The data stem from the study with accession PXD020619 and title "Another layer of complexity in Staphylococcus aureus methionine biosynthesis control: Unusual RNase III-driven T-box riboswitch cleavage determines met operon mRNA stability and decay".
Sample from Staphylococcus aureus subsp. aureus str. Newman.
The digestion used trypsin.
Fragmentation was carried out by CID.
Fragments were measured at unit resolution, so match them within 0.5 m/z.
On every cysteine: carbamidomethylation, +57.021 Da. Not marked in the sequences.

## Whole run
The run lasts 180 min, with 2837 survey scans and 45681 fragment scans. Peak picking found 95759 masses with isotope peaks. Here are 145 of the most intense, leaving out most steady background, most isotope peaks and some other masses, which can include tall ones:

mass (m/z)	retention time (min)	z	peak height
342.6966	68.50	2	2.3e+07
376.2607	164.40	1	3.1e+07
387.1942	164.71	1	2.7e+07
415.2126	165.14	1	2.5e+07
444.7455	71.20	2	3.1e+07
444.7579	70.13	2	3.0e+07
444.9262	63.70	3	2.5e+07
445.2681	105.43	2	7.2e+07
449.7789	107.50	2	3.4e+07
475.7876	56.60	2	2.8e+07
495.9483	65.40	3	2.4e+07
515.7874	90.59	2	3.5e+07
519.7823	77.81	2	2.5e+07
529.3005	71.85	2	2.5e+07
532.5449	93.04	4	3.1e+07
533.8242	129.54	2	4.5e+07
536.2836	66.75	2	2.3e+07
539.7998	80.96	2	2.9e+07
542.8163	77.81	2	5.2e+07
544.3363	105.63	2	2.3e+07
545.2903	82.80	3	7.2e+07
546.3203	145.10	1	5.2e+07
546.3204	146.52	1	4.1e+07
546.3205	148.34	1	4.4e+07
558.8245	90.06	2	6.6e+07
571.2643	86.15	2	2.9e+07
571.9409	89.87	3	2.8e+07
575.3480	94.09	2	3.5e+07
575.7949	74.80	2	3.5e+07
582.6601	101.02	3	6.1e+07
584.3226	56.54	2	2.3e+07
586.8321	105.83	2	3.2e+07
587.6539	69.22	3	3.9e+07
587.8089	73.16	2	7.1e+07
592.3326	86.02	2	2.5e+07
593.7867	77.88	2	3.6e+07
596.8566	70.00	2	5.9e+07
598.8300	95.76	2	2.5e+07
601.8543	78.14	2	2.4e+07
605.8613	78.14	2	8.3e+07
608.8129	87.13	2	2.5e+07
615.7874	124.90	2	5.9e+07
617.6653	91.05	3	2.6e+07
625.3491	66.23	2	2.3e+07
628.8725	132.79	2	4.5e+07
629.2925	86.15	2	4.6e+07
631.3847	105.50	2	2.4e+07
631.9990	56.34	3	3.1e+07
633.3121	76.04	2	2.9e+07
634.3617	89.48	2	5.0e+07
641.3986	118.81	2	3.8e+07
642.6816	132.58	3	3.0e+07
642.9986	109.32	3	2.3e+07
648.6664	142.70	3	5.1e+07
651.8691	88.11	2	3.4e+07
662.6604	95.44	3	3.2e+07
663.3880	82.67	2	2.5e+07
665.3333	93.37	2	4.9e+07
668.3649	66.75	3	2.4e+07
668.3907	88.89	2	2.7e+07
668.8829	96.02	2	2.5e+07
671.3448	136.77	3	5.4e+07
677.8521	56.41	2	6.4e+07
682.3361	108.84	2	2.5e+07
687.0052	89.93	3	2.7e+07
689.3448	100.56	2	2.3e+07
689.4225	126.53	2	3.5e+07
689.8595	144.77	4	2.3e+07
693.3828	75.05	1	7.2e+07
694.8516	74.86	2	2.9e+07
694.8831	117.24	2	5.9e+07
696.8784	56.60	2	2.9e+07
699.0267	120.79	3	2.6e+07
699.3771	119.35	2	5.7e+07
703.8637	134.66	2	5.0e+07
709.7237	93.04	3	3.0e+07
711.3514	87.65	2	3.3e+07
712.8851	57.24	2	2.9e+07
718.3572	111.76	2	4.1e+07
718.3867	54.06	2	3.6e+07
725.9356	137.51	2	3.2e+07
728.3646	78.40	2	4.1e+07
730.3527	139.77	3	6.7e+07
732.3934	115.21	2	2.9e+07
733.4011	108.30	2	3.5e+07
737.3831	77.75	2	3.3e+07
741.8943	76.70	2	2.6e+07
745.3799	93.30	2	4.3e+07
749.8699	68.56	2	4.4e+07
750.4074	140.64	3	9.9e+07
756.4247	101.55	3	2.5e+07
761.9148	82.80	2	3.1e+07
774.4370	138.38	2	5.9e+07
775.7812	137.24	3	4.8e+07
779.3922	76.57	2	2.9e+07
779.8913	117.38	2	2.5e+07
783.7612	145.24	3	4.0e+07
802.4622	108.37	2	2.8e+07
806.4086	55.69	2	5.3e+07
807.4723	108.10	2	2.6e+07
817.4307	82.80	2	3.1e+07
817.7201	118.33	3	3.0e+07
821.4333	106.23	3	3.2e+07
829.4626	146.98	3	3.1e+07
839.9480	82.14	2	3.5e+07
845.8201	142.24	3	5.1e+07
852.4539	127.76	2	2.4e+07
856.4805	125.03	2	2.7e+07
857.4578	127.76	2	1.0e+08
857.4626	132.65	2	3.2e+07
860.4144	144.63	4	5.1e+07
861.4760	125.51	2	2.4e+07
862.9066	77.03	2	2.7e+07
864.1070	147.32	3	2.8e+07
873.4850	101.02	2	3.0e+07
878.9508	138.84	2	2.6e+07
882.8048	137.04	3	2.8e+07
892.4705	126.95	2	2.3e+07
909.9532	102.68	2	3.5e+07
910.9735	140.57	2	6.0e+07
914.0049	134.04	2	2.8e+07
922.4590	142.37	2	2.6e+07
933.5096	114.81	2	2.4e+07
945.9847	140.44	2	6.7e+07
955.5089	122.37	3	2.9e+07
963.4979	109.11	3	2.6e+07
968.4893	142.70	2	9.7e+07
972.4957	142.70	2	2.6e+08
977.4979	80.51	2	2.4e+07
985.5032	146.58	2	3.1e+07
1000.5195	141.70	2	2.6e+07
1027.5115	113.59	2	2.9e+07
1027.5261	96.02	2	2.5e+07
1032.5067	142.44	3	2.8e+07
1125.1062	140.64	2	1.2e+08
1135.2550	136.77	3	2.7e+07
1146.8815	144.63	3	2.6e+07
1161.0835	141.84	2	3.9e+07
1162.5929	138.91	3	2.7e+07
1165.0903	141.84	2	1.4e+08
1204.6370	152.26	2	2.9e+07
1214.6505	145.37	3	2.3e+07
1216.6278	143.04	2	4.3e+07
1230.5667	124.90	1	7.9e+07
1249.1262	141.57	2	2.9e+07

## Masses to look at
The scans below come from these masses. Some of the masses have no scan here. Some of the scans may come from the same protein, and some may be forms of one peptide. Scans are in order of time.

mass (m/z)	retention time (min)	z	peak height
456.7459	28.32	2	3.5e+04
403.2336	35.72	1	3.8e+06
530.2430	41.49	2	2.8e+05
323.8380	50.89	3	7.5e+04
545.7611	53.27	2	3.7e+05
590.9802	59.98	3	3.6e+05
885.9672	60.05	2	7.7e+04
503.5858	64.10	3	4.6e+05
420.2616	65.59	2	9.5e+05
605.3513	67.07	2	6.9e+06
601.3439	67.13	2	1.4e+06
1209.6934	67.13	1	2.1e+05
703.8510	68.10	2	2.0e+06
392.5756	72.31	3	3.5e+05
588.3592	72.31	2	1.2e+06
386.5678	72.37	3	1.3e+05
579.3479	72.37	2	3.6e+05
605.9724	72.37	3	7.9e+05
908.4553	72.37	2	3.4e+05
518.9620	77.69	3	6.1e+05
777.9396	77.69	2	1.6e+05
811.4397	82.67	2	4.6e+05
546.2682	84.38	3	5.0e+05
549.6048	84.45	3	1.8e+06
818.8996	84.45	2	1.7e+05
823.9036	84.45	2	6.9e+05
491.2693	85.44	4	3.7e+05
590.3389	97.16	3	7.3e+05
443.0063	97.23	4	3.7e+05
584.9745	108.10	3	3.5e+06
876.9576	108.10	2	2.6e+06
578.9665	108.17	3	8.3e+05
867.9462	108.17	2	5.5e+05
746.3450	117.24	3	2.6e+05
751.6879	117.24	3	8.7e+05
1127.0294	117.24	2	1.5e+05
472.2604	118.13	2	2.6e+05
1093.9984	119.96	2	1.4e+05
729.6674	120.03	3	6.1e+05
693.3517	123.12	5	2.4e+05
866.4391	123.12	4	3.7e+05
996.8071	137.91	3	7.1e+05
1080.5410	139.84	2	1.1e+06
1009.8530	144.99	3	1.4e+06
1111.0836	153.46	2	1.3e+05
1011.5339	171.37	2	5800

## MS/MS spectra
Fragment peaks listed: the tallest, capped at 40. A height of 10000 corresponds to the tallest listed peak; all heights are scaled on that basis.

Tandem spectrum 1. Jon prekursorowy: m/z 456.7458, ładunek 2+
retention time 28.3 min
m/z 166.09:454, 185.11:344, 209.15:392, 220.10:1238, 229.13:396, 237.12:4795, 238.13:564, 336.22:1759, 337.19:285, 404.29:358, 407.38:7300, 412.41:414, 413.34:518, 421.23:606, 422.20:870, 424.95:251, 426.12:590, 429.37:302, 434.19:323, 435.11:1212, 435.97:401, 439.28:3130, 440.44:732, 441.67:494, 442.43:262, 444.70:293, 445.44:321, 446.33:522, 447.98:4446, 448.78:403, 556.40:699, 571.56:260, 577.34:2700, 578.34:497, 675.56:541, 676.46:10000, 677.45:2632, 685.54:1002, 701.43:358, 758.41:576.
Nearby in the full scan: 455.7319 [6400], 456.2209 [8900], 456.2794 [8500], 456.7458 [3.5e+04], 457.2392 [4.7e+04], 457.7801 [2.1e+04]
Best candidate: VHVMYAGK[+8.0142]
Confidence: 0.99
Next best: n/a
From: FeS assembly ATPase SufC (sufC, A0A0H3K7Q2)
Fragment matches: {"y4": 446.33, "y5 +M": 577.34, "y6 +V": 676.46, "y7++ +H": 407.38, "b2 +VH": 237.12, "b3 +V": 336.22, "b6 +MYA": 701.43, "b7 +G": 758.41, "b2-NH3": 220.10, "a2": 209.15, "a4": 439.28, "precursor-H2O++": 447.98, "y5 M+1": 578.34, "y6 M+1": 677.45}

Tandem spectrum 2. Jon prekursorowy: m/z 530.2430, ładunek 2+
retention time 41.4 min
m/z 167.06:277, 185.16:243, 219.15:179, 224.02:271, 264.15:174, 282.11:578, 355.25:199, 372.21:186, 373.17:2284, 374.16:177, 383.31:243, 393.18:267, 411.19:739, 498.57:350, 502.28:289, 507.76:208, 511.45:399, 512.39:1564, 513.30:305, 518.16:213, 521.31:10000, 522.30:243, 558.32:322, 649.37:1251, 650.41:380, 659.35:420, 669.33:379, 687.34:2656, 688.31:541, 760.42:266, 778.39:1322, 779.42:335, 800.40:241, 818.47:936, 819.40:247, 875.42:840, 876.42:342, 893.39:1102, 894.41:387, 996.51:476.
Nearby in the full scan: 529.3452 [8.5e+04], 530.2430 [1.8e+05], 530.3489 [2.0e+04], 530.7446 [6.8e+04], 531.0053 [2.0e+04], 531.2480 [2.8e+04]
Best candidate: R[+10.0083]DEFEMGR[+10.0083]
Confidence: 0.99
Next best: n/a
From: Aminomethyltransferase (gcvT, A6QH81)
Fragment matches: {"y1 +R[+10.0083]": 185.16, "y3 +MG": 373.17, "y4 +E": 502.28, "y5 +F": 649.37, "y6 +E": 778.39, "y7 +D": 893.39, "b2 +R[+10.0083]D": 282.11, "b3 +E": 411.19, "b4 +F": 558.32, "b5 +E": 687.34, "b6 +M": 818.47, "b7 +G": 875.42, "y1-H2O": 167.06, "y3-H2O": 355.25, "y6-H2O": 760.42, "b2-H2O": 264.15, "b3-H2O": 393.18, "b5-H2O": 669.33, "b6-H2O": 800.40, "a3": 383.31, "a5": 659.35, "precursor-H2O++": 521.31, "y3 M+1": 374.16, "y5 M+1": 650.41, "b5 M+1": 688.31, "y6 M+1": 779.42, "b6 M+1": 819.40, "y7 M+1": 894.41}

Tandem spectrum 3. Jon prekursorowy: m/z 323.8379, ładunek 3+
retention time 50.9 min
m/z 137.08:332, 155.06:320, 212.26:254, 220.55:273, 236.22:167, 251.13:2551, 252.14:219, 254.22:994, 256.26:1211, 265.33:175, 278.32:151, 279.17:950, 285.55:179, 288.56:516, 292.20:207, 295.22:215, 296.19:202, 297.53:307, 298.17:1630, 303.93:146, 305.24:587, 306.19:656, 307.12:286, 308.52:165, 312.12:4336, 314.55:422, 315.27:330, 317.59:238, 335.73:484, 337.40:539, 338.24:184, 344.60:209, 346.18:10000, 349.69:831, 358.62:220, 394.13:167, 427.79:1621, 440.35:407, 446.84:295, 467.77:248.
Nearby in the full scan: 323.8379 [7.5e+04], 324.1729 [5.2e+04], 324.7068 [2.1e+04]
Best candidate: DYDK[+8.0142]WVK[+8.0142]
Confidence: 0.99
Next best: n/a
From: Probable quinol oxidase subunit 2 (qoxA, Q99V36)
Fragment matches: {"y1 +K[+8.0142]": 155.06, "y2 +V": 254.22, "y3 +W": 440.35, "y5++ +DK[+8.0142]": 346.18, "y6++ +Y": 427.79, "b2 +DY": 279.17, "b5-H2O++": 349.69, "a2": 251.13}

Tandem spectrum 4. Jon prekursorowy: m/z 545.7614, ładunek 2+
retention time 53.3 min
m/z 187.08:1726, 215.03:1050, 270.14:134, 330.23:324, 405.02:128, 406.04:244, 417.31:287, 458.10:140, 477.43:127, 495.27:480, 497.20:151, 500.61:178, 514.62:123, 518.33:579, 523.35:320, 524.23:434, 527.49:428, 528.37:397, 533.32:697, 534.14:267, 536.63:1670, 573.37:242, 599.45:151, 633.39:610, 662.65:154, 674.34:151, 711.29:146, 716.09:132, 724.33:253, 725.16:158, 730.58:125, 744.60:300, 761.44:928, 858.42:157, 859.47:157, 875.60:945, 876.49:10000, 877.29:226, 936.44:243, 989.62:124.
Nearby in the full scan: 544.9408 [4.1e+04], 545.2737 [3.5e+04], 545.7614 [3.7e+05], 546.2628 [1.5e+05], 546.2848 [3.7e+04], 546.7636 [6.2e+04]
Best candidate: TLDQDTFDK[+8.0142]
Confidence: 0.99
Next best: n/a
From: Probable quinol oxidase subunit 2 (qoxA, Q99V36)
Fragment matches: {"y3 +FDK[+8.0142]": 417.31, "y4 +T": 518.33, "y5 +D": 633.39, "y6 +Q": 761.44, "y7 +D": 876.49, "y8++ +L": 495.27, "b2 +TL": 215.03, "b3 +D": 330.23, "b5 +QD": 573.37, "b6 +T": 674.34, "b8 +FD": 936.44, "a2": 187.08, "precursor-H2O++": 536.63, "y7 M+1": 877.29}

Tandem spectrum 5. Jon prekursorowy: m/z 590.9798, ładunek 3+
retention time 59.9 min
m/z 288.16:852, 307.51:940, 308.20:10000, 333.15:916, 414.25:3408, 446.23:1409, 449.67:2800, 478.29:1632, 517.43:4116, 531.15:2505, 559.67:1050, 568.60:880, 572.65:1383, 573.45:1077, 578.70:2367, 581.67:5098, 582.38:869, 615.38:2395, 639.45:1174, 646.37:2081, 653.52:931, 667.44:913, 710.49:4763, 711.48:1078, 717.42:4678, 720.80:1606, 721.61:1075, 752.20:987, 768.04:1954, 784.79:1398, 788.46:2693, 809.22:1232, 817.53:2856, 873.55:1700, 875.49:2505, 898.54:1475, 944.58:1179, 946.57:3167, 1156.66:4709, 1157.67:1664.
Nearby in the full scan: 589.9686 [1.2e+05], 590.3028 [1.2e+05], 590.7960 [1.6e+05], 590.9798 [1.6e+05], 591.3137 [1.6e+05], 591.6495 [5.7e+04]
Best candidate: HVR[+10.0083]PDPDAYGSQLGLK[+8.0142]
Confidence: 0.99
Next best: n/a
From: RecJ-like phosphoesterase (NWMN_1598, A0A0H3K906)
Fragment matches: {"y6": 653.52, "y7 +G": 710.49, "y8 +Y": 873.55, "y9 +A": 944.58, "y11 +PD": 1156.66, "y14++ +R[+10.0083]PD": 768.04, "y15++ +V": 817.53, "b5": 615.38, "b5++": 308.20, "b7++ +PD": 414.25, "b8 +A": 898.54, "b8++": 449.67, "b10++ +YG": 559.67, "b12++ +SQ": 667.44, "b15++ or y15-NH3++": 809.22, "y7 M+1": 711.48, "y11 M+1": 1157.67}

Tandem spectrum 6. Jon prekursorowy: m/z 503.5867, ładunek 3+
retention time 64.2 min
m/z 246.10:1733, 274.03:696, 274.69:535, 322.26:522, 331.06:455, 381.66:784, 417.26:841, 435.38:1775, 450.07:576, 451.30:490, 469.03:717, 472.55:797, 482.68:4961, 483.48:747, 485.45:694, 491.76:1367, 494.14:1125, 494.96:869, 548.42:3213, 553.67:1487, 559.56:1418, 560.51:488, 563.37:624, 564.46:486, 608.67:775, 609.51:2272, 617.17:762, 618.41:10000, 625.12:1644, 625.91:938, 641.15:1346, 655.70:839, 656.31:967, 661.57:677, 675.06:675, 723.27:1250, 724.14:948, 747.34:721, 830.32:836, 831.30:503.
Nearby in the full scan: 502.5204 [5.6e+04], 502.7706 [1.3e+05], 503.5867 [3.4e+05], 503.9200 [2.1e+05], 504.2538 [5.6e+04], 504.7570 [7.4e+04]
Best candidate: CIEDNDTIIIHR[+10.0083]
Confidence: 0.99
Next best: n/a
From: RecJ-like phosphoesterase (NWMN_1598, A0A0H3K906)
Fragment matches: {"y2 +HR[+10.0083]": 322.26, "y3 +I": 435.38, "y4 +I": 548.42, "y4++": 274.69, "y5 +I": 661.57, "y6++ +T": 381.66, "y9++ +DND": 553.67, "y10++ +E": 618.41, "y11++ +I": 675.06, "b2 +CI": 274.03, "b6": 747.34, "y3-H2O": 417.26, "y10-H2O++": 609.51, "b7-H2O": 830.32, "a2": 246.10}

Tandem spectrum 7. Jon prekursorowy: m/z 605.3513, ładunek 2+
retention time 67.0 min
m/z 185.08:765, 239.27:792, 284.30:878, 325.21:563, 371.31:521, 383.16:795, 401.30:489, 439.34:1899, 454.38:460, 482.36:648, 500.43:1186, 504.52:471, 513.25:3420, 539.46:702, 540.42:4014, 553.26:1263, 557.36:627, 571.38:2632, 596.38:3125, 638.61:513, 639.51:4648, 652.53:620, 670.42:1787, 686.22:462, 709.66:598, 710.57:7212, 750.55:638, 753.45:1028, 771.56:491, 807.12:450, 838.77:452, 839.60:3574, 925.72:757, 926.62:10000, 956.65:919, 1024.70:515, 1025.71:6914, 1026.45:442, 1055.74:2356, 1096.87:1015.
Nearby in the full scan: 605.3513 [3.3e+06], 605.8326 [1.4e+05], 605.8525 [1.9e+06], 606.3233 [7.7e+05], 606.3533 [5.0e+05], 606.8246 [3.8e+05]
Best candidate: IAVSEAVTNAVK[+8.0142]
Confidence: 0.99
Next best: n/a
From: Serine-protein kinase RsbW (rsbW, A6QIR1)
Fragment matches: {"y3 +AVK[+8.0142]": 325.21, "y4 +N": 439.34, "y5 +T": 540.42, "y6 +V": 639.51, "y7 +A": 710.57, "y8 +E": 839.60, "y9 +S": 926.62, "y10 +V": 1025.71, "y10++": 513.25, "y11 +A": 1096.87, "b3 +IAV": 284.30, "b4 +S": 371.31, "b5 +E": 500.43, "b6 +A": 571.38, "b7 +V": 670.42, "b8 +T": 771.56, "b10 +NA": 956.65, "b11 +V": 1055.74, "y10-H2O++": 504.52, "b5-H2O": 482.36, "b7-H2O": 652.53, "b8-H2O": 753.45, "precursor-H2O++": 596.38}

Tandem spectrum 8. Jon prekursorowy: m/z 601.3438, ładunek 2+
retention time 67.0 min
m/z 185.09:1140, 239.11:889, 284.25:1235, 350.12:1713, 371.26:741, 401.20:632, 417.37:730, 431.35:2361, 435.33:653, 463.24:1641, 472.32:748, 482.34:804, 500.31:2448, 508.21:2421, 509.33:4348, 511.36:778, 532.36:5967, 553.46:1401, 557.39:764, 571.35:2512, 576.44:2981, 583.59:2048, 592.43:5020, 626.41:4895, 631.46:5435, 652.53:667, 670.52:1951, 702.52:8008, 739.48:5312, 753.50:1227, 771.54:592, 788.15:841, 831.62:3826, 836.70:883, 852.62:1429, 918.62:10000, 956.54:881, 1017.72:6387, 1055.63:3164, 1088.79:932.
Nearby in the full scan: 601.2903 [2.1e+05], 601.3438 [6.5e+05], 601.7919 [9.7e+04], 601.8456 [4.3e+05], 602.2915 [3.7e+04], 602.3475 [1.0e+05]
Against scan 7, this peptide measures about 8.02 Da lighter. The peaks in common include scan 7's b3, b4, b5, b6, b7, b8, b10 and b11. Moved by the same mass: scan 7's y4 to 431.35, y5 to 532.36, y6 to 631.46, y7 to 702.52, y8 to 831.62.
Best candidate: IAVSEAVTNAVK
Confidence: 0.99
Next best: n/a
From: Serine-protein kinase RsbW (rsbW, A6QIR1)
Fragment matches: {"y4": 431.35, "y5 +T": 532.36, "y6 +V": 631.46, "y7 +A": 702.52, "y8 +E": 831.62, "y9 +S": 918.62, "y10 +V": 1017.72, "y10++": 509.33, "y11 +A": 1088.79, "b2 +IA": 185.09, "b3 +V": 284.25, "b4 +S": 371.26, "b5 +E": 500.31, "b6 +A": 571.35, "b7 +V": 670.52, "b8 +T": 771.54, "b10 +NA": 956.54, "b11 +V": 1055.63, "b5-H2O": 482.34, "b6-H2O": 553.46, "b7-H2O": 652.53, "b8-H2O": 753.50, "a5": 472.32, "precursor-H2O++": 592.43}

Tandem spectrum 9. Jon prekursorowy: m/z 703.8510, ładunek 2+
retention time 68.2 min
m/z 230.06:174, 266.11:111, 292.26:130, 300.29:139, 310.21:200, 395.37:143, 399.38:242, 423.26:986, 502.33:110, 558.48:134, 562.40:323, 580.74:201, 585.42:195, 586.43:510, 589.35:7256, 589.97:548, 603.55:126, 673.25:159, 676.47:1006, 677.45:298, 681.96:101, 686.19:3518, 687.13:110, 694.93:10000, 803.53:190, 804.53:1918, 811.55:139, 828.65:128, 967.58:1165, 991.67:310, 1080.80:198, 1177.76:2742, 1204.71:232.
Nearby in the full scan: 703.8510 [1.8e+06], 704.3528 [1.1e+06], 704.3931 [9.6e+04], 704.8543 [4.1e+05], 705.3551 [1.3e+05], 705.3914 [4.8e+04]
Best candidate: QTPLYQNYVDR[+10.0083]
Confidence: 0.99
Next best: n/a
From: Aminomethyltransferase (gcvT, A6QH81)
Fragment matches: {"y2 +DR[+10.0083]": 300.29, "y3 +V": 399.38, "y4 +Y": 562.40, "y5 +N": 676.47, "y6 +Q": 804.53, "y7 +Y": 967.58, "y9 +PL": 1177.76, "y9++": 589.35, "b4-NH3": 423.26, "b5-H2O": 585.42, "b5-NH3": 586.43, "b8-NH3": 991.67, "b10-H2O": 1204.71, "precursor-H2O++": 694.93, "y5 M+1": 677.45}

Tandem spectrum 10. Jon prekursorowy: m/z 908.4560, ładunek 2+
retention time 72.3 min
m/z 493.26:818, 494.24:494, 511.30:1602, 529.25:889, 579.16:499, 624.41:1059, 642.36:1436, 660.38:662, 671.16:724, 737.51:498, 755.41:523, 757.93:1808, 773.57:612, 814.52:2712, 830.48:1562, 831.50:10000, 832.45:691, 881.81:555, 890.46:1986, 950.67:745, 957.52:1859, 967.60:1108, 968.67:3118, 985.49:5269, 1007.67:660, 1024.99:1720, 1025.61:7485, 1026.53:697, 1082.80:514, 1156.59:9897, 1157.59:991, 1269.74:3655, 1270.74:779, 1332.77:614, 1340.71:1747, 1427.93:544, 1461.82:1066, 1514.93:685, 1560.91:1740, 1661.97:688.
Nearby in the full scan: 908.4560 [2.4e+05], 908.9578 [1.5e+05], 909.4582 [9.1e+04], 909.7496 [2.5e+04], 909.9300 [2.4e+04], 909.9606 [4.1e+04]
Best candidate: STLSSAIMGHPSYEVTK[+8.0142]
Confidence: 0.99
Next best: n/a
From: FeS assembly ATPase SufC (sufC, A0A0H3K7Q2)
Fragment matches: {"y7": 831.50, "y8 +H": 968.67, "y9 +G": 1025.61, "y10 +M": 1156.59, "y10++": 579.16, "y11 +I": 1269.74, "y12 +A": 1340.71, "y12++": 671.16, "y13 +S": 1427.93, "y14 +S": 1514.93, "y14++": 757.93, "b7": 660.38, "b10 +MGH": 985.49, "b10++": 493.26, "b11 +P": 1082.80, "b13 +SY": 1332.77, "b14 +E": 1461.82, "b15 +V": 1560.91, "b16 +T": 1661.97, "y8-H2O": 950.67, "y9-H2O": 1007.67, "b6-H2O": 529.25, "b7-H2O": 642.36, "b8-H2O": 773.57, "b9-H2O": 830.48, "b10-H2O": 967.60, "a10": 957.52, "y7-NH3 or y15++": 814.52, "y7 M+1": 832.45, "y9 M+1": 1026.53, "y10 M+1": 1157.59, "y11 M+1": 1270.74}

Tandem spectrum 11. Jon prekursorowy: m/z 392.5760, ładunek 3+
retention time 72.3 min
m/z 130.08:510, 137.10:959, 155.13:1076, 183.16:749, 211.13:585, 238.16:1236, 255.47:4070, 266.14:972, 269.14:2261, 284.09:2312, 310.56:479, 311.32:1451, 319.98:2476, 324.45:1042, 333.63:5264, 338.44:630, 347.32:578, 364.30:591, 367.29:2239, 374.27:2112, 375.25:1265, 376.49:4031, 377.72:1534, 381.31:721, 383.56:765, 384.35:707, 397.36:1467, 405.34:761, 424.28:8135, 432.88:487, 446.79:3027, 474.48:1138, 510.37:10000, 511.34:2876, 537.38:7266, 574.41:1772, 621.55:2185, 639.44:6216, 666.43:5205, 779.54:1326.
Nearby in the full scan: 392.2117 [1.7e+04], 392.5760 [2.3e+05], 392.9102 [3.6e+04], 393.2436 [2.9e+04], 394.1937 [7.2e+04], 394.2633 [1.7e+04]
Best candidate: R[+10.0083]TVGLELLEK[+8.0142]
Confidence: 0.99
Next best: n/a
From: Aminomethyltransferase (gcvT, A6QH81)
Fragment matches: {"y1 +K[+8.0142]": 155.13, "y2 +E": 284.09, "y3 +L": 397.36, "y4 +L": 510.37, "y5 +E": 639.44, "y6++ +L": 376.49, "y7++ +G": 405.34, "b3 +R[+10.0083]TV": 367.29, "b4 +G": 424.28, "b5 +L": 537.38, "b5++": 269.14, "b6 +E": 666.43, "b6++": 333.63, "b7 +L": 779.54, "b8++ +L": 446.79, "y1-H2O": 137.10, "y2-H2O": 266.14, "y5-H2O++": 311.32, "b7-H2O++": 381.31}

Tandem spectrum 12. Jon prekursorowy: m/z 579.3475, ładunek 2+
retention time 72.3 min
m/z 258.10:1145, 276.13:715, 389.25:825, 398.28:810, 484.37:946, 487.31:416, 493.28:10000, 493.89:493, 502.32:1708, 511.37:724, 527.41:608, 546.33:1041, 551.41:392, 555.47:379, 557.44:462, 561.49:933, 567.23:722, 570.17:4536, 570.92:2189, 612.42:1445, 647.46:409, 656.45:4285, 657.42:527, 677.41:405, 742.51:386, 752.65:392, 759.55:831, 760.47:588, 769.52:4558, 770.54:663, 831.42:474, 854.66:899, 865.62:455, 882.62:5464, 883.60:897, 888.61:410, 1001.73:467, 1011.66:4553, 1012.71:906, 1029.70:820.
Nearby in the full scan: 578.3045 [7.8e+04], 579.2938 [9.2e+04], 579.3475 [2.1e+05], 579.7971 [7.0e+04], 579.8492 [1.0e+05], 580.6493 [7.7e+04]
Best candidate: RTVGLELLEK
Confidence: 0.99
Next best: n/a
From: Aminomethyltransferase (gcvT, A6QH81)
Fragment matches: {"y2 +EK": 276.13, "y3 +L": 389.25, "y4 +L": 502.32, "y9": 1001.73, "b5": 527.41, "b6 +E": 656.45, "b7 +L": 769.52, "b8 +L": 882.62, "b9 +E": 1011.66, "y4-H2O": 484.37, "b8-NH3": 865.62, "a8": 854.66, "b2 or y2-H2O": 258.10, "precursor-H2O++": 570.17, "b6 M+1": 657.42, "b7 M+1": 770.54, "b9 M+1": 1012.71}

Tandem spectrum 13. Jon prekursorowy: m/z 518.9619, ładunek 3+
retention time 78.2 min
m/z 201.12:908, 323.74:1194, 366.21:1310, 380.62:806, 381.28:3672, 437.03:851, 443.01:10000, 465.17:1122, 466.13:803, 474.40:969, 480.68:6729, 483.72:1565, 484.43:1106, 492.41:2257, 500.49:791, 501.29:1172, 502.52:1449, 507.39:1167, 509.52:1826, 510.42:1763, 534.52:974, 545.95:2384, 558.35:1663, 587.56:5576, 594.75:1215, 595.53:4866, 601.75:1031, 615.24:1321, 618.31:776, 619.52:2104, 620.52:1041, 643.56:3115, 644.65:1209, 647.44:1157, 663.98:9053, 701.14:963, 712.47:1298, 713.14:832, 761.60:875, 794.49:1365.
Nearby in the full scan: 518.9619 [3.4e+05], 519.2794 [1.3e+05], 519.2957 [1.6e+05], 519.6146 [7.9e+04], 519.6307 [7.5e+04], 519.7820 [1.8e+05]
Best candidate: DLHVSIEDK[+8.0142]EILK[+8.0142]
Confidence: 0.99
Next best: n/a
From: FeS assembly ATPase SufC (sufC, A0A0H3K7Q2)
Fragment matches: {"y6": 761.60, "y8++ +IE": 502.52, "y9++ +S": 545.95, "y10++ +V": 595.53, "y11++ +H": 663.98, "y11+++": 443.01, "y12+++ +L": 480.68, "b3 +DLH": 366.21, "b4 +V": 465.17, "b7 +SIE": 794.49, "b10++ +DK[+8.0142]E": 587.56, "b12++ +IL": 701.14, "y4-H2O": 492.41, "b6-H2O": 647.44, "a2": 201.12, "y3 or y6++": 381.28}

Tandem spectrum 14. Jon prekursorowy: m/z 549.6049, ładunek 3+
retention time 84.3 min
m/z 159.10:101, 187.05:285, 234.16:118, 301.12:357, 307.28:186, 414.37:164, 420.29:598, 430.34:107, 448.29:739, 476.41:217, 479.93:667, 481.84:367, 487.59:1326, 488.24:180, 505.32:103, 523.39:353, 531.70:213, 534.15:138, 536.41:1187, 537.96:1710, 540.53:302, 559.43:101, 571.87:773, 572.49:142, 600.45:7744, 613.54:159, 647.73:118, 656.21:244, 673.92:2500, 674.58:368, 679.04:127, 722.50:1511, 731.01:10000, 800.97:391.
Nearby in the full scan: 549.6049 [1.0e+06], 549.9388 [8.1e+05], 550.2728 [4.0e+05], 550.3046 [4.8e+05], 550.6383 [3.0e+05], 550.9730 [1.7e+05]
Best candidate: GENFGALMITHYQR[+10.0083]
Confidence: 0.99
Next best: n/a
From: FeS assembly ATPase SufC (sufC, A0A0H3K7Q2)
Fragment matches: {"y3 +YQR[+10.0083]": 476.41, "y7++": 479.93, "y8++ +L": 536.41, "y9++ +A": 571.87, "y10++ +G": 600.45, "y11++ +F": 673.92, "y12++ +N": 731.01, "b2 +GE": 187.05, "b3 +N": 301.12, "b4 +F": 448.29, "a4": 420.29}

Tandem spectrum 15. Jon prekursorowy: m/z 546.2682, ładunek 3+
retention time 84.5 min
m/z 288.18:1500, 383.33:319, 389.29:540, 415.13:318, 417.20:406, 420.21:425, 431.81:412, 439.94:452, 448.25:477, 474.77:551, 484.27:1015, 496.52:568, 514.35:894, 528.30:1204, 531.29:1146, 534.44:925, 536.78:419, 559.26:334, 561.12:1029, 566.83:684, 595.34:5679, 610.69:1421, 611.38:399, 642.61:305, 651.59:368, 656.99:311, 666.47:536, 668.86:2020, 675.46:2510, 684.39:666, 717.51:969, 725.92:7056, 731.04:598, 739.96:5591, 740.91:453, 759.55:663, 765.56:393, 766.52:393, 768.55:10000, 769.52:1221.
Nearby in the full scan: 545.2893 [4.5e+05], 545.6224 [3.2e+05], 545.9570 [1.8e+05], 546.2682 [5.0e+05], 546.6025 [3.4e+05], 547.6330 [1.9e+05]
Against scan 14, the neutral mass is about 10.01 Da lighter. Moved by the same mass, divided by the ion's charge: scan 14's y7++ to 474.77, y8++ to 531.29, y9++ to 566.83, y10++ to 595.34, y11++ to 668.86.
Best candidate: GENFGALMITHYQR
Confidence: 0.90
Next best: n/a
From: FeS assembly ATPase SufC (sufC, A0A0H3K7Q2)
Fragment matches: {"y7++": 474.77, "y8++ +L": 531.29, "y9++ +A": 566.83, "y10++ +G": 595.34, "y11++ +F": 668.86, "y12++ +N": 725.92, "y12+++": 484.27, "b6-NH3": 559.26}

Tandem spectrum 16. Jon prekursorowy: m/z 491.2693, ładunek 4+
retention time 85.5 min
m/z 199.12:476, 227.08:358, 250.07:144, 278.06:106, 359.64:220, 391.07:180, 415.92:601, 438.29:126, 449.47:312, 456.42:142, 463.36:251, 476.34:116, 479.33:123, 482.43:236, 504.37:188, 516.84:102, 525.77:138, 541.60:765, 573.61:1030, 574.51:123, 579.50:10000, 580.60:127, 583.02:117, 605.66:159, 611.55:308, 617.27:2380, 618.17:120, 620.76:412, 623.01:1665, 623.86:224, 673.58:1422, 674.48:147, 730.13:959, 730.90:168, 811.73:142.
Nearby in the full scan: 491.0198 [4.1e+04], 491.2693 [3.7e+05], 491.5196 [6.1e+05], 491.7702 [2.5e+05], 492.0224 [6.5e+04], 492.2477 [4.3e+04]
Best candidate: LLNYITPDKVHVMYAGK
Confidence: 0.99
Next best: n/a
From: FeS assembly ATPase SufC (sufC, A0A0H3K7Q2)
Fragment matches: {"y11++": 623.01, "y12++ +T": 673.58, "y12+++": 449.47, "y13++ +I": 730.13, "b2 +LL": 227.08, "b5 +NYI": 617.27, "b6++ +T": 359.64, "a2": 199.12, "b10++ or y15+++": 579.50, "b5 M+1": 618.17}

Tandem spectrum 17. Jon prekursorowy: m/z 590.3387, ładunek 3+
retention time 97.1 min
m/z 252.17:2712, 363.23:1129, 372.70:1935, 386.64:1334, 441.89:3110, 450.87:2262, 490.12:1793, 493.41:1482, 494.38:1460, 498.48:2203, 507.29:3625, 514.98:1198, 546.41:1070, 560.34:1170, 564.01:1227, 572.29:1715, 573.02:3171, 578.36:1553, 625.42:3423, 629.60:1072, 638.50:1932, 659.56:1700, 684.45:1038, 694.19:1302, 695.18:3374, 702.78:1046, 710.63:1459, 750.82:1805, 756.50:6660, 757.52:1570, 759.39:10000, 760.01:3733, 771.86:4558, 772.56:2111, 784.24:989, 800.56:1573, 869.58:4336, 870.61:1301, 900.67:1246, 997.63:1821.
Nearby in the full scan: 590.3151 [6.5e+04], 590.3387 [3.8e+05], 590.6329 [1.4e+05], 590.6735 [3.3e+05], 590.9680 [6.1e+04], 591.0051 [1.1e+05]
Best candidate: K[+8.0142]R[+10.0083]NEILQLMMLEPK[+8.0142]
Confidence: 0.99
Next best: n/a
From: FeS assembly ATPase SufC (sufC, A0A0H3K7Q2)
Fragment matches: {"y2 +PK[+8.0142]": 252.17, "y4 +LE": 494.38, "y5 +M": 625.42, "y6 +M": 756.50, "y7 +L": 869.58, "y8 +Q": 997.63, "b4": 546.41, "b5 +I": 659.56, "b6 +L": 772.56, "b7 +Q": 900.67, "b7++": 450.87, "b8++ +L": 507.29, "b9++ +M": 573.02, "b10++ +M": 638.50, "b11++ +L": 695.18, "b12++ +E": 759.39, "b7-H2O++": 441.89, "b8-H2O++": 498.48, "b9-H2O++": 564.01, "b10-H2O++": 629.60, "y6 M+1": 757.52, "y7 M+1": 870.61}

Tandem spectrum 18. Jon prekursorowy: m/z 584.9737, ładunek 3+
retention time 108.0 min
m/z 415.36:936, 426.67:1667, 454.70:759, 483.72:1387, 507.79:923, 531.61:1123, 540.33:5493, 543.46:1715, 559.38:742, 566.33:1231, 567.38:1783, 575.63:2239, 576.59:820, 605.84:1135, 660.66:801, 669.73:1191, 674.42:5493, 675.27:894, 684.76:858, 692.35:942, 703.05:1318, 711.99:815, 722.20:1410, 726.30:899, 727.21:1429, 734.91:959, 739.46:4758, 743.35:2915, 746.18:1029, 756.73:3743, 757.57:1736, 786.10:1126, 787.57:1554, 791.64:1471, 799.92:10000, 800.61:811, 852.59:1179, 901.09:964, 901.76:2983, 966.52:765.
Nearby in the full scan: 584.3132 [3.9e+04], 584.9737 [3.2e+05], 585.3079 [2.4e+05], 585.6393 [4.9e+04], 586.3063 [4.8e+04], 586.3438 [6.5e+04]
Best candidate: R[+10.0083]EEGQEINLMQFIK[+8.0142]
Confidence: 0.99
Next best: n/a
From: FeS assembly ATPase SufC (sufC, A0A0H3K7Q2)
Fragment matches: {"y3 +FIK[+8.0142]": 415.36, "y4 +Q": 543.46, "y5 +M": 674.42, "y6 +L": 787.57, "y7 +N": 901.76, "b6": 739.46, "b7 +I": 852.59, "b8 +N": 966.52, "b9++ +L": 540.33, "b10++ +M": 605.84, "b13++ +QFI": 799.92, "y5 M+1": 675.27}

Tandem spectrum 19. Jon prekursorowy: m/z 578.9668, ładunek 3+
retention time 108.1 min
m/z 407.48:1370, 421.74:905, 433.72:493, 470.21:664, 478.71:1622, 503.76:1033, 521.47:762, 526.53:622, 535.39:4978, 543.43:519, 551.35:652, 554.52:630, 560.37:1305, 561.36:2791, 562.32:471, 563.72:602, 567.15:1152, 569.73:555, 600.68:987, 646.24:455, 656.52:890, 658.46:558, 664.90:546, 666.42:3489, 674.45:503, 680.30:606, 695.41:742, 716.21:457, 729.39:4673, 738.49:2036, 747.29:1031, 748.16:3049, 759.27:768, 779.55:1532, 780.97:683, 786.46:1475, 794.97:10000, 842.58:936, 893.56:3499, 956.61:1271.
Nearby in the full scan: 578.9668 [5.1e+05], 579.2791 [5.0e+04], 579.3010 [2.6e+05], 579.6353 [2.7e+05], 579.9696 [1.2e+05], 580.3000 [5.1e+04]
Best candidate: REEGQEINLMQFIK
Confidence: 0.99
Next best: n/a
From: FeS assembly ATPase SufC (sufC, A0A0H3K7Q2)
Fragment matches: {"y3 +FIK": 407.48, "y4 +Q": 535.39, "y5 +M": 666.42, "y6 +L": 779.55, "y7 +N": 893.56, "y8++ +I": 503.76, "b6": 729.39, "b7 +I": 842.58, "b7++": 421.74, "b8 +N": 956.61, "b8++": 478.71, "b11++ +LMQ": 664.90, "b12++ +F": 738.49, "b13++ +I": 794.97, "y13-H2O++": 780.97}

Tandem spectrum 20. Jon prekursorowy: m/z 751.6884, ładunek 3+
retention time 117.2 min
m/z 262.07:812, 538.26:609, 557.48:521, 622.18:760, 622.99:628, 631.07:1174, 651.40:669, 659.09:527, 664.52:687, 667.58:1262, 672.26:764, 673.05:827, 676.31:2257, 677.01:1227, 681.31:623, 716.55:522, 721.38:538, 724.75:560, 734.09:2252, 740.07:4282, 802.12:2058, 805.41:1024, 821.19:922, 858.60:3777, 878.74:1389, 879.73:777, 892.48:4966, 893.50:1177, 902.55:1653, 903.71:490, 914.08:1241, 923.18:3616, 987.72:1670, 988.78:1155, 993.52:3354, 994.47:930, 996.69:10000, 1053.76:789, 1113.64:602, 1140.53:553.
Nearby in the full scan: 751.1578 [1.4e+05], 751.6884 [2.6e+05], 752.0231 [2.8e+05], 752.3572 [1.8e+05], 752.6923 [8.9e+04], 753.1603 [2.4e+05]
Best candidate: FNFELK[+8.0142]DPNFTSEENMFK[+8.0142]
Confidence: 0.99
Next best: n/a
From: Probable quinol oxidase subunit 2 (qoxA, Q99V36)
Fragment matches: {"y6": 805.41, "y7 +S": 892.48, "y8 +T": 993.52, "y9 +F": 1140.53, "y12++ +DPN": 734.09, "y13++ +K[+8.0142]": 802.12, "y14++ +L": 858.60, "y15++ +E": 923.18, "y16++ +F": 996.69, "y17++ +N": 1053.76, "b2 +FN": 262.07, "b4 +FE": 538.26, "b5 +L": 651.40, "b7 +K[+8.0142]D": 902.55, "b9 +PN": 1113.64, "b9++": 557.48, "b10++ +F": 631.07, "b11++ +T": 681.31, "y11-H2O++": 667.58, "y15-H2O++": 914.08, "y16-H2O++": 987.72, "y5 or y11++": 676.31, "y7 M+1": 893.50, "b7 M+1": 903.71, "y8 M+1": 994.47}

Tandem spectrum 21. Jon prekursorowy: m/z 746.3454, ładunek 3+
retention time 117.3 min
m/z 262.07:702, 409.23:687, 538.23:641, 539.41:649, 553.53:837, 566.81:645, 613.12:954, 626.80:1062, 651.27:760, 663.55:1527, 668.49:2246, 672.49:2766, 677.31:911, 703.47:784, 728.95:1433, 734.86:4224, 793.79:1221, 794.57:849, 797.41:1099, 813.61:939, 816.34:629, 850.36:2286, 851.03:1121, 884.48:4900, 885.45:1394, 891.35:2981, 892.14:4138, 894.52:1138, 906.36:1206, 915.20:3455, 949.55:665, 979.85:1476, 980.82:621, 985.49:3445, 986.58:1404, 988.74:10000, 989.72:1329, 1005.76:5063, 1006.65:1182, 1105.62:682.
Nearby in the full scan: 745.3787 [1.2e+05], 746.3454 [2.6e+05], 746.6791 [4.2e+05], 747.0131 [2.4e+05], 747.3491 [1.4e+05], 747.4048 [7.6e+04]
Against scan 20, this peptide measures about 16.03 Da lighter. The peaks in common include scan 20's b2 and b4. Shifted by that mass, divided by the ion's charge: scan 20's y13++ to 793.79, y15++ to 915.20, y16++ to 988.74.
Best candidate: FNFELKDPNFTSEENMFK
Confidence: 0.99
Next best: n/a
From: Probable quinol oxidase subunit 2 (qoxA, Q99V36)
Fragment matches: {"y4": 539.41, "y6 +EE": 797.41, "y7 +S": 884.48, "y8 +T": 985.49, "y9++ +F": 566.81, "y11++ +PN": 672.49, "y13++ +KD": 793.79, "y15++ +EL": 915.20, "y16++ +F": 988.74, "b2 +FN": 262.07, "b3 +F": 409.23, "b4 +E": 538.23, "b7 +LKD": 894.52, "b9 +PN": 1105.62, "b9++": 553.53, "b10++ +F": 626.80, "b11++ +T": 677.31, "y11-H2O++": 663.55, "y5 or b11-H2O++": 668.49, "y14++ or b14++": 850.36, "y7 M+1": 885.45, "y8 M+1": 986.58}

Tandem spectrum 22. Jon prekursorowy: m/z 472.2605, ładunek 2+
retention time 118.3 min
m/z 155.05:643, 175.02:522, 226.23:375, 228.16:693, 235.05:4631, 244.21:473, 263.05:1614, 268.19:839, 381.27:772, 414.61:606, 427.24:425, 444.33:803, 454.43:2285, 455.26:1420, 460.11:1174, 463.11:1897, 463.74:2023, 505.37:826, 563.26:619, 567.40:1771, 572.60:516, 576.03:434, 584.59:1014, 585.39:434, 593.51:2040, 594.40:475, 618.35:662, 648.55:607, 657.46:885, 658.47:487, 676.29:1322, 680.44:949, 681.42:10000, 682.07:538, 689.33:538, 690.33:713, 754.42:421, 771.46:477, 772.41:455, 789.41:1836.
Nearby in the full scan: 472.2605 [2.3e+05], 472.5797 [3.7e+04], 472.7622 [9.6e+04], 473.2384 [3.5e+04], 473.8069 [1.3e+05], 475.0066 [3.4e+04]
Best candidate: DFNWILK[+8.0142]
Confidence: 0.99
Next best: n/a
From: Aminomethyltransferase (gcvT, A6QH81)
Fragment matches: {"y1 +K[+8.0142]": 155.05, "y2 +L": 268.19, "y3 +I": 381.27, "y4 +W": 567.40, "y5 +N": 681.42, "b2 +DF": 263.05, "b4 +NW": 563.26, "b5 +I": 676.29, "b6 +L": 789.41, "b6-H2O": 771.46, "a2": 235.05, "precursor-H2O++": 463.11}

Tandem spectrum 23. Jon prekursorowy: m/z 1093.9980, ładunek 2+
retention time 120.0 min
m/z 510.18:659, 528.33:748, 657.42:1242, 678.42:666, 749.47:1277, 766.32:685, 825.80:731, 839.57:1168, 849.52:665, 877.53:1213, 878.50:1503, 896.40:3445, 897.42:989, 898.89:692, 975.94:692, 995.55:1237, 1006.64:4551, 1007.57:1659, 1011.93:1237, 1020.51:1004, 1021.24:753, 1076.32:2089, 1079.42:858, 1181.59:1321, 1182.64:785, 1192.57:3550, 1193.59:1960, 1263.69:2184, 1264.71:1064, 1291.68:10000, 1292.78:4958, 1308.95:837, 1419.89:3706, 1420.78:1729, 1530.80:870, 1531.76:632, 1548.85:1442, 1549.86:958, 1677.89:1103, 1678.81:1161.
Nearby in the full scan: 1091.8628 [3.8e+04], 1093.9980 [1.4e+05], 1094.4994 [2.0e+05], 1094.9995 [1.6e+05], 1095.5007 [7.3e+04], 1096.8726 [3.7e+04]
Best candidate: RLEEEGYEWVKEEFGSAE
Confidence: 0.99
Next best: n/a
From: FeS assembly ATPase SufC (sufC, A0A0H3K7Q2)
Fragment matches: {"y5": 510.18, "y8 +KEE": 896.40, "y9 +V": 995.55, "y10 +W": 1181.59, "y13 +GYE": 1530.80, "b4": 528.33, "b5 +E": 657.42, "b7 +GY": 877.53, "b8 +E": 1006.64, "b9 +W": 1192.57, "b10 +V": 1291.68, "b11 +K": 1419.89, "b12 +E": 1548.85, "b13 +E": 1677.89, "b13++": 839.57, "b17++": 1020.51, "y8-H2O": 878.50, "a7": 849.52, "a10": 1263.69, "y8 M+1": 897.42, "b8 M+1": 1007.57, "y10 M+1": 1182.64, "b9 M+1": 1193.59, "b10 M+1": 1292.78, "b11 M+1": 1420.78, "b12 M+1": 1549.86, "b13 M+1": 1678.81}

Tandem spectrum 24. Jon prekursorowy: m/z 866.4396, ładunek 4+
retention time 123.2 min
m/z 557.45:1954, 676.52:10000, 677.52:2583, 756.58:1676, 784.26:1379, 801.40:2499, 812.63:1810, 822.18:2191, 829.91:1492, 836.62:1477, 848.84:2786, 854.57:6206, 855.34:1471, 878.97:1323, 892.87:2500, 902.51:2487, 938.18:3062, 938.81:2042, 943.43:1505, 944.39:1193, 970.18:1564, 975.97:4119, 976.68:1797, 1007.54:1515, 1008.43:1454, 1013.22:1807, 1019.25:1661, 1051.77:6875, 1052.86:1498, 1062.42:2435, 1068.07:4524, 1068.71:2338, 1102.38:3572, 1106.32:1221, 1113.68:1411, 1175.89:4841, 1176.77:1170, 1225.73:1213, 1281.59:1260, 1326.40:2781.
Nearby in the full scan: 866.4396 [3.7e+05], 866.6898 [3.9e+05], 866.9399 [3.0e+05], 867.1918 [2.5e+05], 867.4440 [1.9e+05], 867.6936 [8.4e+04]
Best candidate: FNFELK[+8.0142]DPNFTSEENMFK[+8.0142]DVSDK[+8.0142]PLIPAR[+10.0083]
Confidence: 0.99
Next best: n/a
From: Probable quinol oxidase subunit 2 (qoxA, Q99V36)
Fragment matches: {"y6": 676.52, "y7 +K[+8.0142]": 812.63, "y13++": 756.58, "y14++ +M": 822.18, "y15++ +N": 878.97, "y16++ +E": 943.43, "y18++ +SE": 1051.77, "y19++ +T": 1102.38, "y22++ +PNF": 1281.59, "y24+++ +K[+8.0142]D": 938.18, "y25+++ +L": 975.97, "y26+++ +E": 1019.25, "y27+++ +F": 1068.07, "y28+++ +N": 1106.32, "b7": 902.51, "b16++": 976.68, "b22++": 1326.40, "b9++ or y10++": 557.45, "b19+++ or y20+++": 784.26, "y10 or b9": 1113.68, "y20++ or b19++": 1175.89, "y6 M+1": 677.52}

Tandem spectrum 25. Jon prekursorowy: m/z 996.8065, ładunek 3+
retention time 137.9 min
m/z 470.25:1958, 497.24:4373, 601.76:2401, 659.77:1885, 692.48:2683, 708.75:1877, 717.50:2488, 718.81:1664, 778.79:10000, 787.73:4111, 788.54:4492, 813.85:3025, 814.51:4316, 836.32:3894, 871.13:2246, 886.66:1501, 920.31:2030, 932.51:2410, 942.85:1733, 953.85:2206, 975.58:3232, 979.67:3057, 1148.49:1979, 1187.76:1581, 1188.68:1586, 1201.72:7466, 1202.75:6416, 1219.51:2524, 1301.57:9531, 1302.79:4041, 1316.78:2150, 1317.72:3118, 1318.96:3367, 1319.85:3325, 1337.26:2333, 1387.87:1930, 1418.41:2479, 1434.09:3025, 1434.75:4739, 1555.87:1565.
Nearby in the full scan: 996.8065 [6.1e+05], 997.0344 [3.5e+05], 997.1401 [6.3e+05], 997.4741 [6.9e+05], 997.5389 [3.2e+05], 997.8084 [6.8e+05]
Best candidate: ALEFNGTHMAFVDPAADPEYIFYAYK[+8.0142]
Confidence: 0.90
Next best: n/a
From: Probable quinol oxidase subunit 2 (qoxA, Q99V36)
Fragment matches: {"y7": 975.58, "y9 +PE": 1201.72, "y10 +D": 1316.78, "y11 +A": 1387.87, "y13 +PA": 1555.87, "y13++": 778.79, "y14++ +D": 836.32, "b12": 1318.96, "b12++": 659.77, "b13++ +D": 717.50, "b18++": 942.85, "b11 or b22++": 1219.51, "y9 M+1": 1202.75, "b12 M+1": 1319.85}

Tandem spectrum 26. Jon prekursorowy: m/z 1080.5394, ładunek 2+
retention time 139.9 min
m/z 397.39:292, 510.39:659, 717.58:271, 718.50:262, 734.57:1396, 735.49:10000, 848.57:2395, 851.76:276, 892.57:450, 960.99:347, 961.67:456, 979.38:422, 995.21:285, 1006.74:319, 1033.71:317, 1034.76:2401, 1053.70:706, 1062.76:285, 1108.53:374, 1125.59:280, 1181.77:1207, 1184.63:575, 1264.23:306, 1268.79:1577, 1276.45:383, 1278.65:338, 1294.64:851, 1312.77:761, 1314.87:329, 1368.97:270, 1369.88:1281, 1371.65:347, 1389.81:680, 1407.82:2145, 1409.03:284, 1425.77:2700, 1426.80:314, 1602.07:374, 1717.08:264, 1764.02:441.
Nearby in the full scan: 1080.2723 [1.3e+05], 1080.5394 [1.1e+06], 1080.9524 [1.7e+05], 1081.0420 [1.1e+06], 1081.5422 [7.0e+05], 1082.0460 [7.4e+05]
Best candidate: LQAMDTMTSFWIPQLGGQK[+8.0142]
Confidence: 0.99
Next best: n/a
From: Probable quinol oxidase subunit 2 (qoxA, Q99V36)
Fragment matches: {"y4": 397.39, "y5 +L": 510.39, "y7 +PQ": 735.49, "y8 +I": 848.57, "y9 +W": 1034.76, "y10 +F": 1181.77, "y11 +S": 1268.79, "y12 +T": 1369.88, "y14 +TM": 1602.07, "y15 +D": 1717.08, "b8": 892.57, "b11 +SFW": 1312.77, "b12 +I": 1425.77, "b15 +PQL": 1764.02, "y7-H2O": 717.58, "b9-H2O": 961.67, "b10-H2O": 1108.53, "b11-H2O": 1294.64, "b12-H2O": 1407.82, "b12 M+1": 1426.80}

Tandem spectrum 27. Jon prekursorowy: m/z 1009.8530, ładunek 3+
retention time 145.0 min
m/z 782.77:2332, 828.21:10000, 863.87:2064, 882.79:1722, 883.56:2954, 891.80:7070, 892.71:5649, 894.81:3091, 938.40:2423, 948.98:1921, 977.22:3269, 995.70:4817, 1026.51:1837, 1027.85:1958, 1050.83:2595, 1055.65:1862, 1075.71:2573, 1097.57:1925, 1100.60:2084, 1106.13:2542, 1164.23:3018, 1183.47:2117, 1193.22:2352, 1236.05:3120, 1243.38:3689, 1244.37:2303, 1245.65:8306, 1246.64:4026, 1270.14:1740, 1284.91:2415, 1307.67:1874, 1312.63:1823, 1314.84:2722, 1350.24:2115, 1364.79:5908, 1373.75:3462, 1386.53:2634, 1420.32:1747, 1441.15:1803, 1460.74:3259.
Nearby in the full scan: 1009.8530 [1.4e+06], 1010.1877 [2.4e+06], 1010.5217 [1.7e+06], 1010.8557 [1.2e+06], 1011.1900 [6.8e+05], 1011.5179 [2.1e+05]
Best candidate: ITEDVLEQFGIQPNEASQFVNTIADIK[+8.0142]
Confidence: 0.90
Next best: n/a
From: RecJ-like phosphoesterase (NWMN_1598, A0A0H3K906)
Fragment matches: {"y12": 1314.84, "y15++ +PNE": 828.21, "y16++ +Q": 891.80, "y17++ +I": 948.98, "y18++ +G": 977.22, "y19++ +F": 1050.83, "y22++ +LEQ": 1236.05, "b9": 1075.71, "b11 +GI": 1245.65, "b12 +Q": 1373.75, "b11 M+1": 1246.64}

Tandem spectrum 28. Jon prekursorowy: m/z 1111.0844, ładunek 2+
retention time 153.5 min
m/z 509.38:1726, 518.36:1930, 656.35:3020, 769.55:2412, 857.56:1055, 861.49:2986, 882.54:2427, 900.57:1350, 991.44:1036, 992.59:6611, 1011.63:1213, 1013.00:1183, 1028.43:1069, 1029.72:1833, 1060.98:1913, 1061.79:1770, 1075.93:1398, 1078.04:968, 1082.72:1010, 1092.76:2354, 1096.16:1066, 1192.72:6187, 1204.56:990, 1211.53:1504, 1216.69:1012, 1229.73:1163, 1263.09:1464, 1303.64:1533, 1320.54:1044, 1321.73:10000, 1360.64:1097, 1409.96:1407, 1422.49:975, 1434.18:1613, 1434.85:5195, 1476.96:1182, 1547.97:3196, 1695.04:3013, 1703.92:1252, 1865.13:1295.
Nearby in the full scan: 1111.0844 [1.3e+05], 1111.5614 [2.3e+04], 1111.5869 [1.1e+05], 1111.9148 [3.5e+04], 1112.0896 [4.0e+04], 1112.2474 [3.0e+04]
Best candidate: EGGLGLFLIESLMDEVTVYK[+8.0142]
Confidence: 0.90
Next best: n/a
From: Serine-protein kinase RsbW (rsbW, A6QIR1)
Fragment matches: {"y4": 518.36, "y7 +DEV": 861.49, "y8 +M": 992.59, "y10 +SL": 1192.72, "y11 +E": 1321.73, "y12 +I": 1434.85, "y13 +L": 1547.97, "y14 +F": 1695.04, "y16 +GL": 1865.13, "b9": 900.57, "b10 +E": 1029.72, "b12 +SL": 1229.73, "b16": 1703.92, "y11-H2O": 1303.64, "b6-H2O": 509.38, "b7-H2O": 656.35, "b8-H2O": 769.55, "b9-H2O": 882.54, "b10-H2O": 1011.63}

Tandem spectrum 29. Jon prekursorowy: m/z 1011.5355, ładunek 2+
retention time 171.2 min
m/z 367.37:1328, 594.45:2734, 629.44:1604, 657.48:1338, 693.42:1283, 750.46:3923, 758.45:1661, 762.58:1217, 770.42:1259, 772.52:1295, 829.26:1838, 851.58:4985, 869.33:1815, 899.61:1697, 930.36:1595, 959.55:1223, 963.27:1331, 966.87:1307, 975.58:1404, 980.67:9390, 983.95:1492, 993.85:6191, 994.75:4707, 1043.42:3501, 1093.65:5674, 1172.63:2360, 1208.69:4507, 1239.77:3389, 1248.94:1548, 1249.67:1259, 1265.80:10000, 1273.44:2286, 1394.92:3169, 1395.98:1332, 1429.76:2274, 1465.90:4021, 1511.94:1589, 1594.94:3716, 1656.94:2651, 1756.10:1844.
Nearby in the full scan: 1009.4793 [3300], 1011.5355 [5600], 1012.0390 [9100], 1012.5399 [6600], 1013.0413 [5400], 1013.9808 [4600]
Best candidate: GEVLLDGVNILELEVDER[+10.0083]
Confidence: 0.55
Next best: n/a
From: FeS assembly ATPase SufC (sufC, A0A0H3K7Q2), if the peptide is right
Fragment matches: {"y5": 657.48, "y6 +L": 770.42, "y7 +E": 899.61, "y10 +NIL": 1239.77, "y15++ or a9": 869.33}

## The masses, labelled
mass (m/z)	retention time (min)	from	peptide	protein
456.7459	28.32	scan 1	VHVMYAGK[+8.0142]	sufC
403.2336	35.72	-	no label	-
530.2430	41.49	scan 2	R[+10.0083]DEFEMGR[+10.0083]	gcvT
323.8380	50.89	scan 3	DYDK[+8.0142]WVK[+8.0142]	qoxA
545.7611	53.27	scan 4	TLDQDTFDK[+8.0142]	qoxA
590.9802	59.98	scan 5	HVR[+10.0083]PDPDAYGSQLGLK[+8.0142]	RecJ-like phosphoesterase (A0A0H3K906)
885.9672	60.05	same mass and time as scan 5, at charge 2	HVR[+10.0083]PDPDAYGSQLGLK[+8.0142]	RecJ-like phosphoesterase (A0A0H3K906)
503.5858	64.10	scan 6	CIEDNDTIIIHR[+10.0083]	RecJ-like phosphoesterase (A0A0H3K906)
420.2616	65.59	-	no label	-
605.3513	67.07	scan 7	IAVSEAVTNAVK[+8.0142]	rsbW
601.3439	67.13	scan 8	IAVSEAVTNAVK	rsbW
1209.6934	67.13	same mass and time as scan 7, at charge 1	IAVSEAVTNAVK[+8.0142]	rsbW
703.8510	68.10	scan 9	QTPLYQNYVDR[+10.0083]	gcvT
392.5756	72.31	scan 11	R[+10.0083]TVGLELLEK[+8.0142]	gcvT
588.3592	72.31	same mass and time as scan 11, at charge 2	R[+10.0083]TVGLELLEK[+8.0142]	gcvT
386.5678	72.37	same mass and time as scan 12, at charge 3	RTVGLELLEK	gcvT
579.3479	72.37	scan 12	RTVGLELLEK	gcvT
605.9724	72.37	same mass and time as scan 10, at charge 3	STLSSAIMGHPSYEVTK[+8.0142]	sufC
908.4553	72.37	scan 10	STLSSAIMGHPSYEVTK[+8.0142]	sufC
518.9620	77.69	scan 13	DLHVSIEDK[+8.0142]EILK[+8.0142]	sufC
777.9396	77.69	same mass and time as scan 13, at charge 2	DLHVSIEDK[+8.0142]EILK[+8.0142]	sufC
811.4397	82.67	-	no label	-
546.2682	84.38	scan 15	GENFGALMITHYQR	sufC
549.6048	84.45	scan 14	GENFGALMITHYQR[+10.0083]	sufC
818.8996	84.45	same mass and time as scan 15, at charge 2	GENFGALMITHYQR	sufC
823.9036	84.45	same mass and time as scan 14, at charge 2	GENFGALMITHYQR[+10.0083]	sufC
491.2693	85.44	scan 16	LLNYITPDKVHVMYAGK	sufC
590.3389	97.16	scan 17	K[+8.0142]R[+10.0083]NEILQLMMLEPK[+8.0142]	sufC
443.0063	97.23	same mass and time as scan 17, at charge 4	K[+8.0142]R[+10.0083]NEILQLMMLEPK[+8.0142]	sufC
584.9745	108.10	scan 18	R[+10.0083]EEGQEINLMQFIK[+8.0142]	sufC
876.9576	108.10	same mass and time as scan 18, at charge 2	R[+10.0083]EEGQEINLMQFIK[+8.0142]	sufC
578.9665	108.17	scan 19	REEGQEINLMQFIK	sufC
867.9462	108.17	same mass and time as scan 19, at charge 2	REEGQEINLMQFIK	sufC
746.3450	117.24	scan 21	FNFELKDPNFTSEENMFK	qoxA
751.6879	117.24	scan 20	FNFELK[+8.0142]DPNFTSEENMFK[+8.0142]	qoxA
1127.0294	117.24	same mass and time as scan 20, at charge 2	FNFELK[+8.0142]DPNFTSEENMFK[+8.0142]	qoxA
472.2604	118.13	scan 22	DFNWILK[+8.0142]	gcvT
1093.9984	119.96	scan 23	RLEEEGYEWVKEEFGSAE	sufC
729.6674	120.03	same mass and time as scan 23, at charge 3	RLEEEGYEWVKEEFGSAE	sufC
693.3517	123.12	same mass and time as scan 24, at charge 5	FNFELK[+8.0142]DPNFTSEENMFK[+8.0142]DVSDK[+8.0142]PLIPAR[+10.0083]	qoxA
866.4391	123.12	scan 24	FNFELK[+8.0142]DPNFTSEENMFK[+8.0142]DVSDK[+8.0142]PLIPAR[+10.0083]	qoxA
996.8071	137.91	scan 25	ALEFNGTHMAFVDPAADPEYIFYAYK[+8.0142]	qoxA
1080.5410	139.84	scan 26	LQAMDTMTSFWIPQLGGQK[+8.0142]	qoxA
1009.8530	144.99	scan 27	ITEDVLEQFGIQPNEASQFVNTIADIK[+8.0142]	RecJ-like phosphoesterase (A0A0H3K906)
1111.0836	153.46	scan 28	EGGLGLFLIESLMDEVTVYK[+8.0142]	rsbW
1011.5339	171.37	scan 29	GEVLLDGVNILELEVDER[+10.0083] (uncertain)	sufC, if the peptide is right

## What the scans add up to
- Scans 1, 10, 13, 14, 15, 16, 17, 18, 19 and 23: 8 peptides of FeS assembly ATPase SufC (sufC, A0A0H3K7Q2). These scans cover residues 9-21, 44-60, 110-123, 153-166, 194-224 and 236-253 of its 253 residues. Scan 29 may belong here too.
- Scans 2, 9, 11, 12 and 22: 4 peptides of Aminomethyltransferase (gcvT, A6QH81). These scans cover residues 7-17, 123-129, 284-293 and 333-340 of its 363 residues.
- Scans 3, 4, 20, 21, 24, 25 and 26: 6 peptides of Probable quinol oxidase subunit 2 (qoxA, Q99V36). These scans cover residues 157-175, 221-227, 234-242, 252-277 and 279-307 of its 366 residues.
- Scans 5, 6 and 27: 3 peptides of RecJ-like phosphoesterase (NWMN_1598, A0A0H3K906). These scans cover residues 11-38 and 222-248 of its 313 residues.
- Scans 7, 8 and 28: 2 peptides of Serine-protein kinase RsbW (rsbW, A6QIR1). These scans cover residues 45-56 and 113-132 of its 159 residues.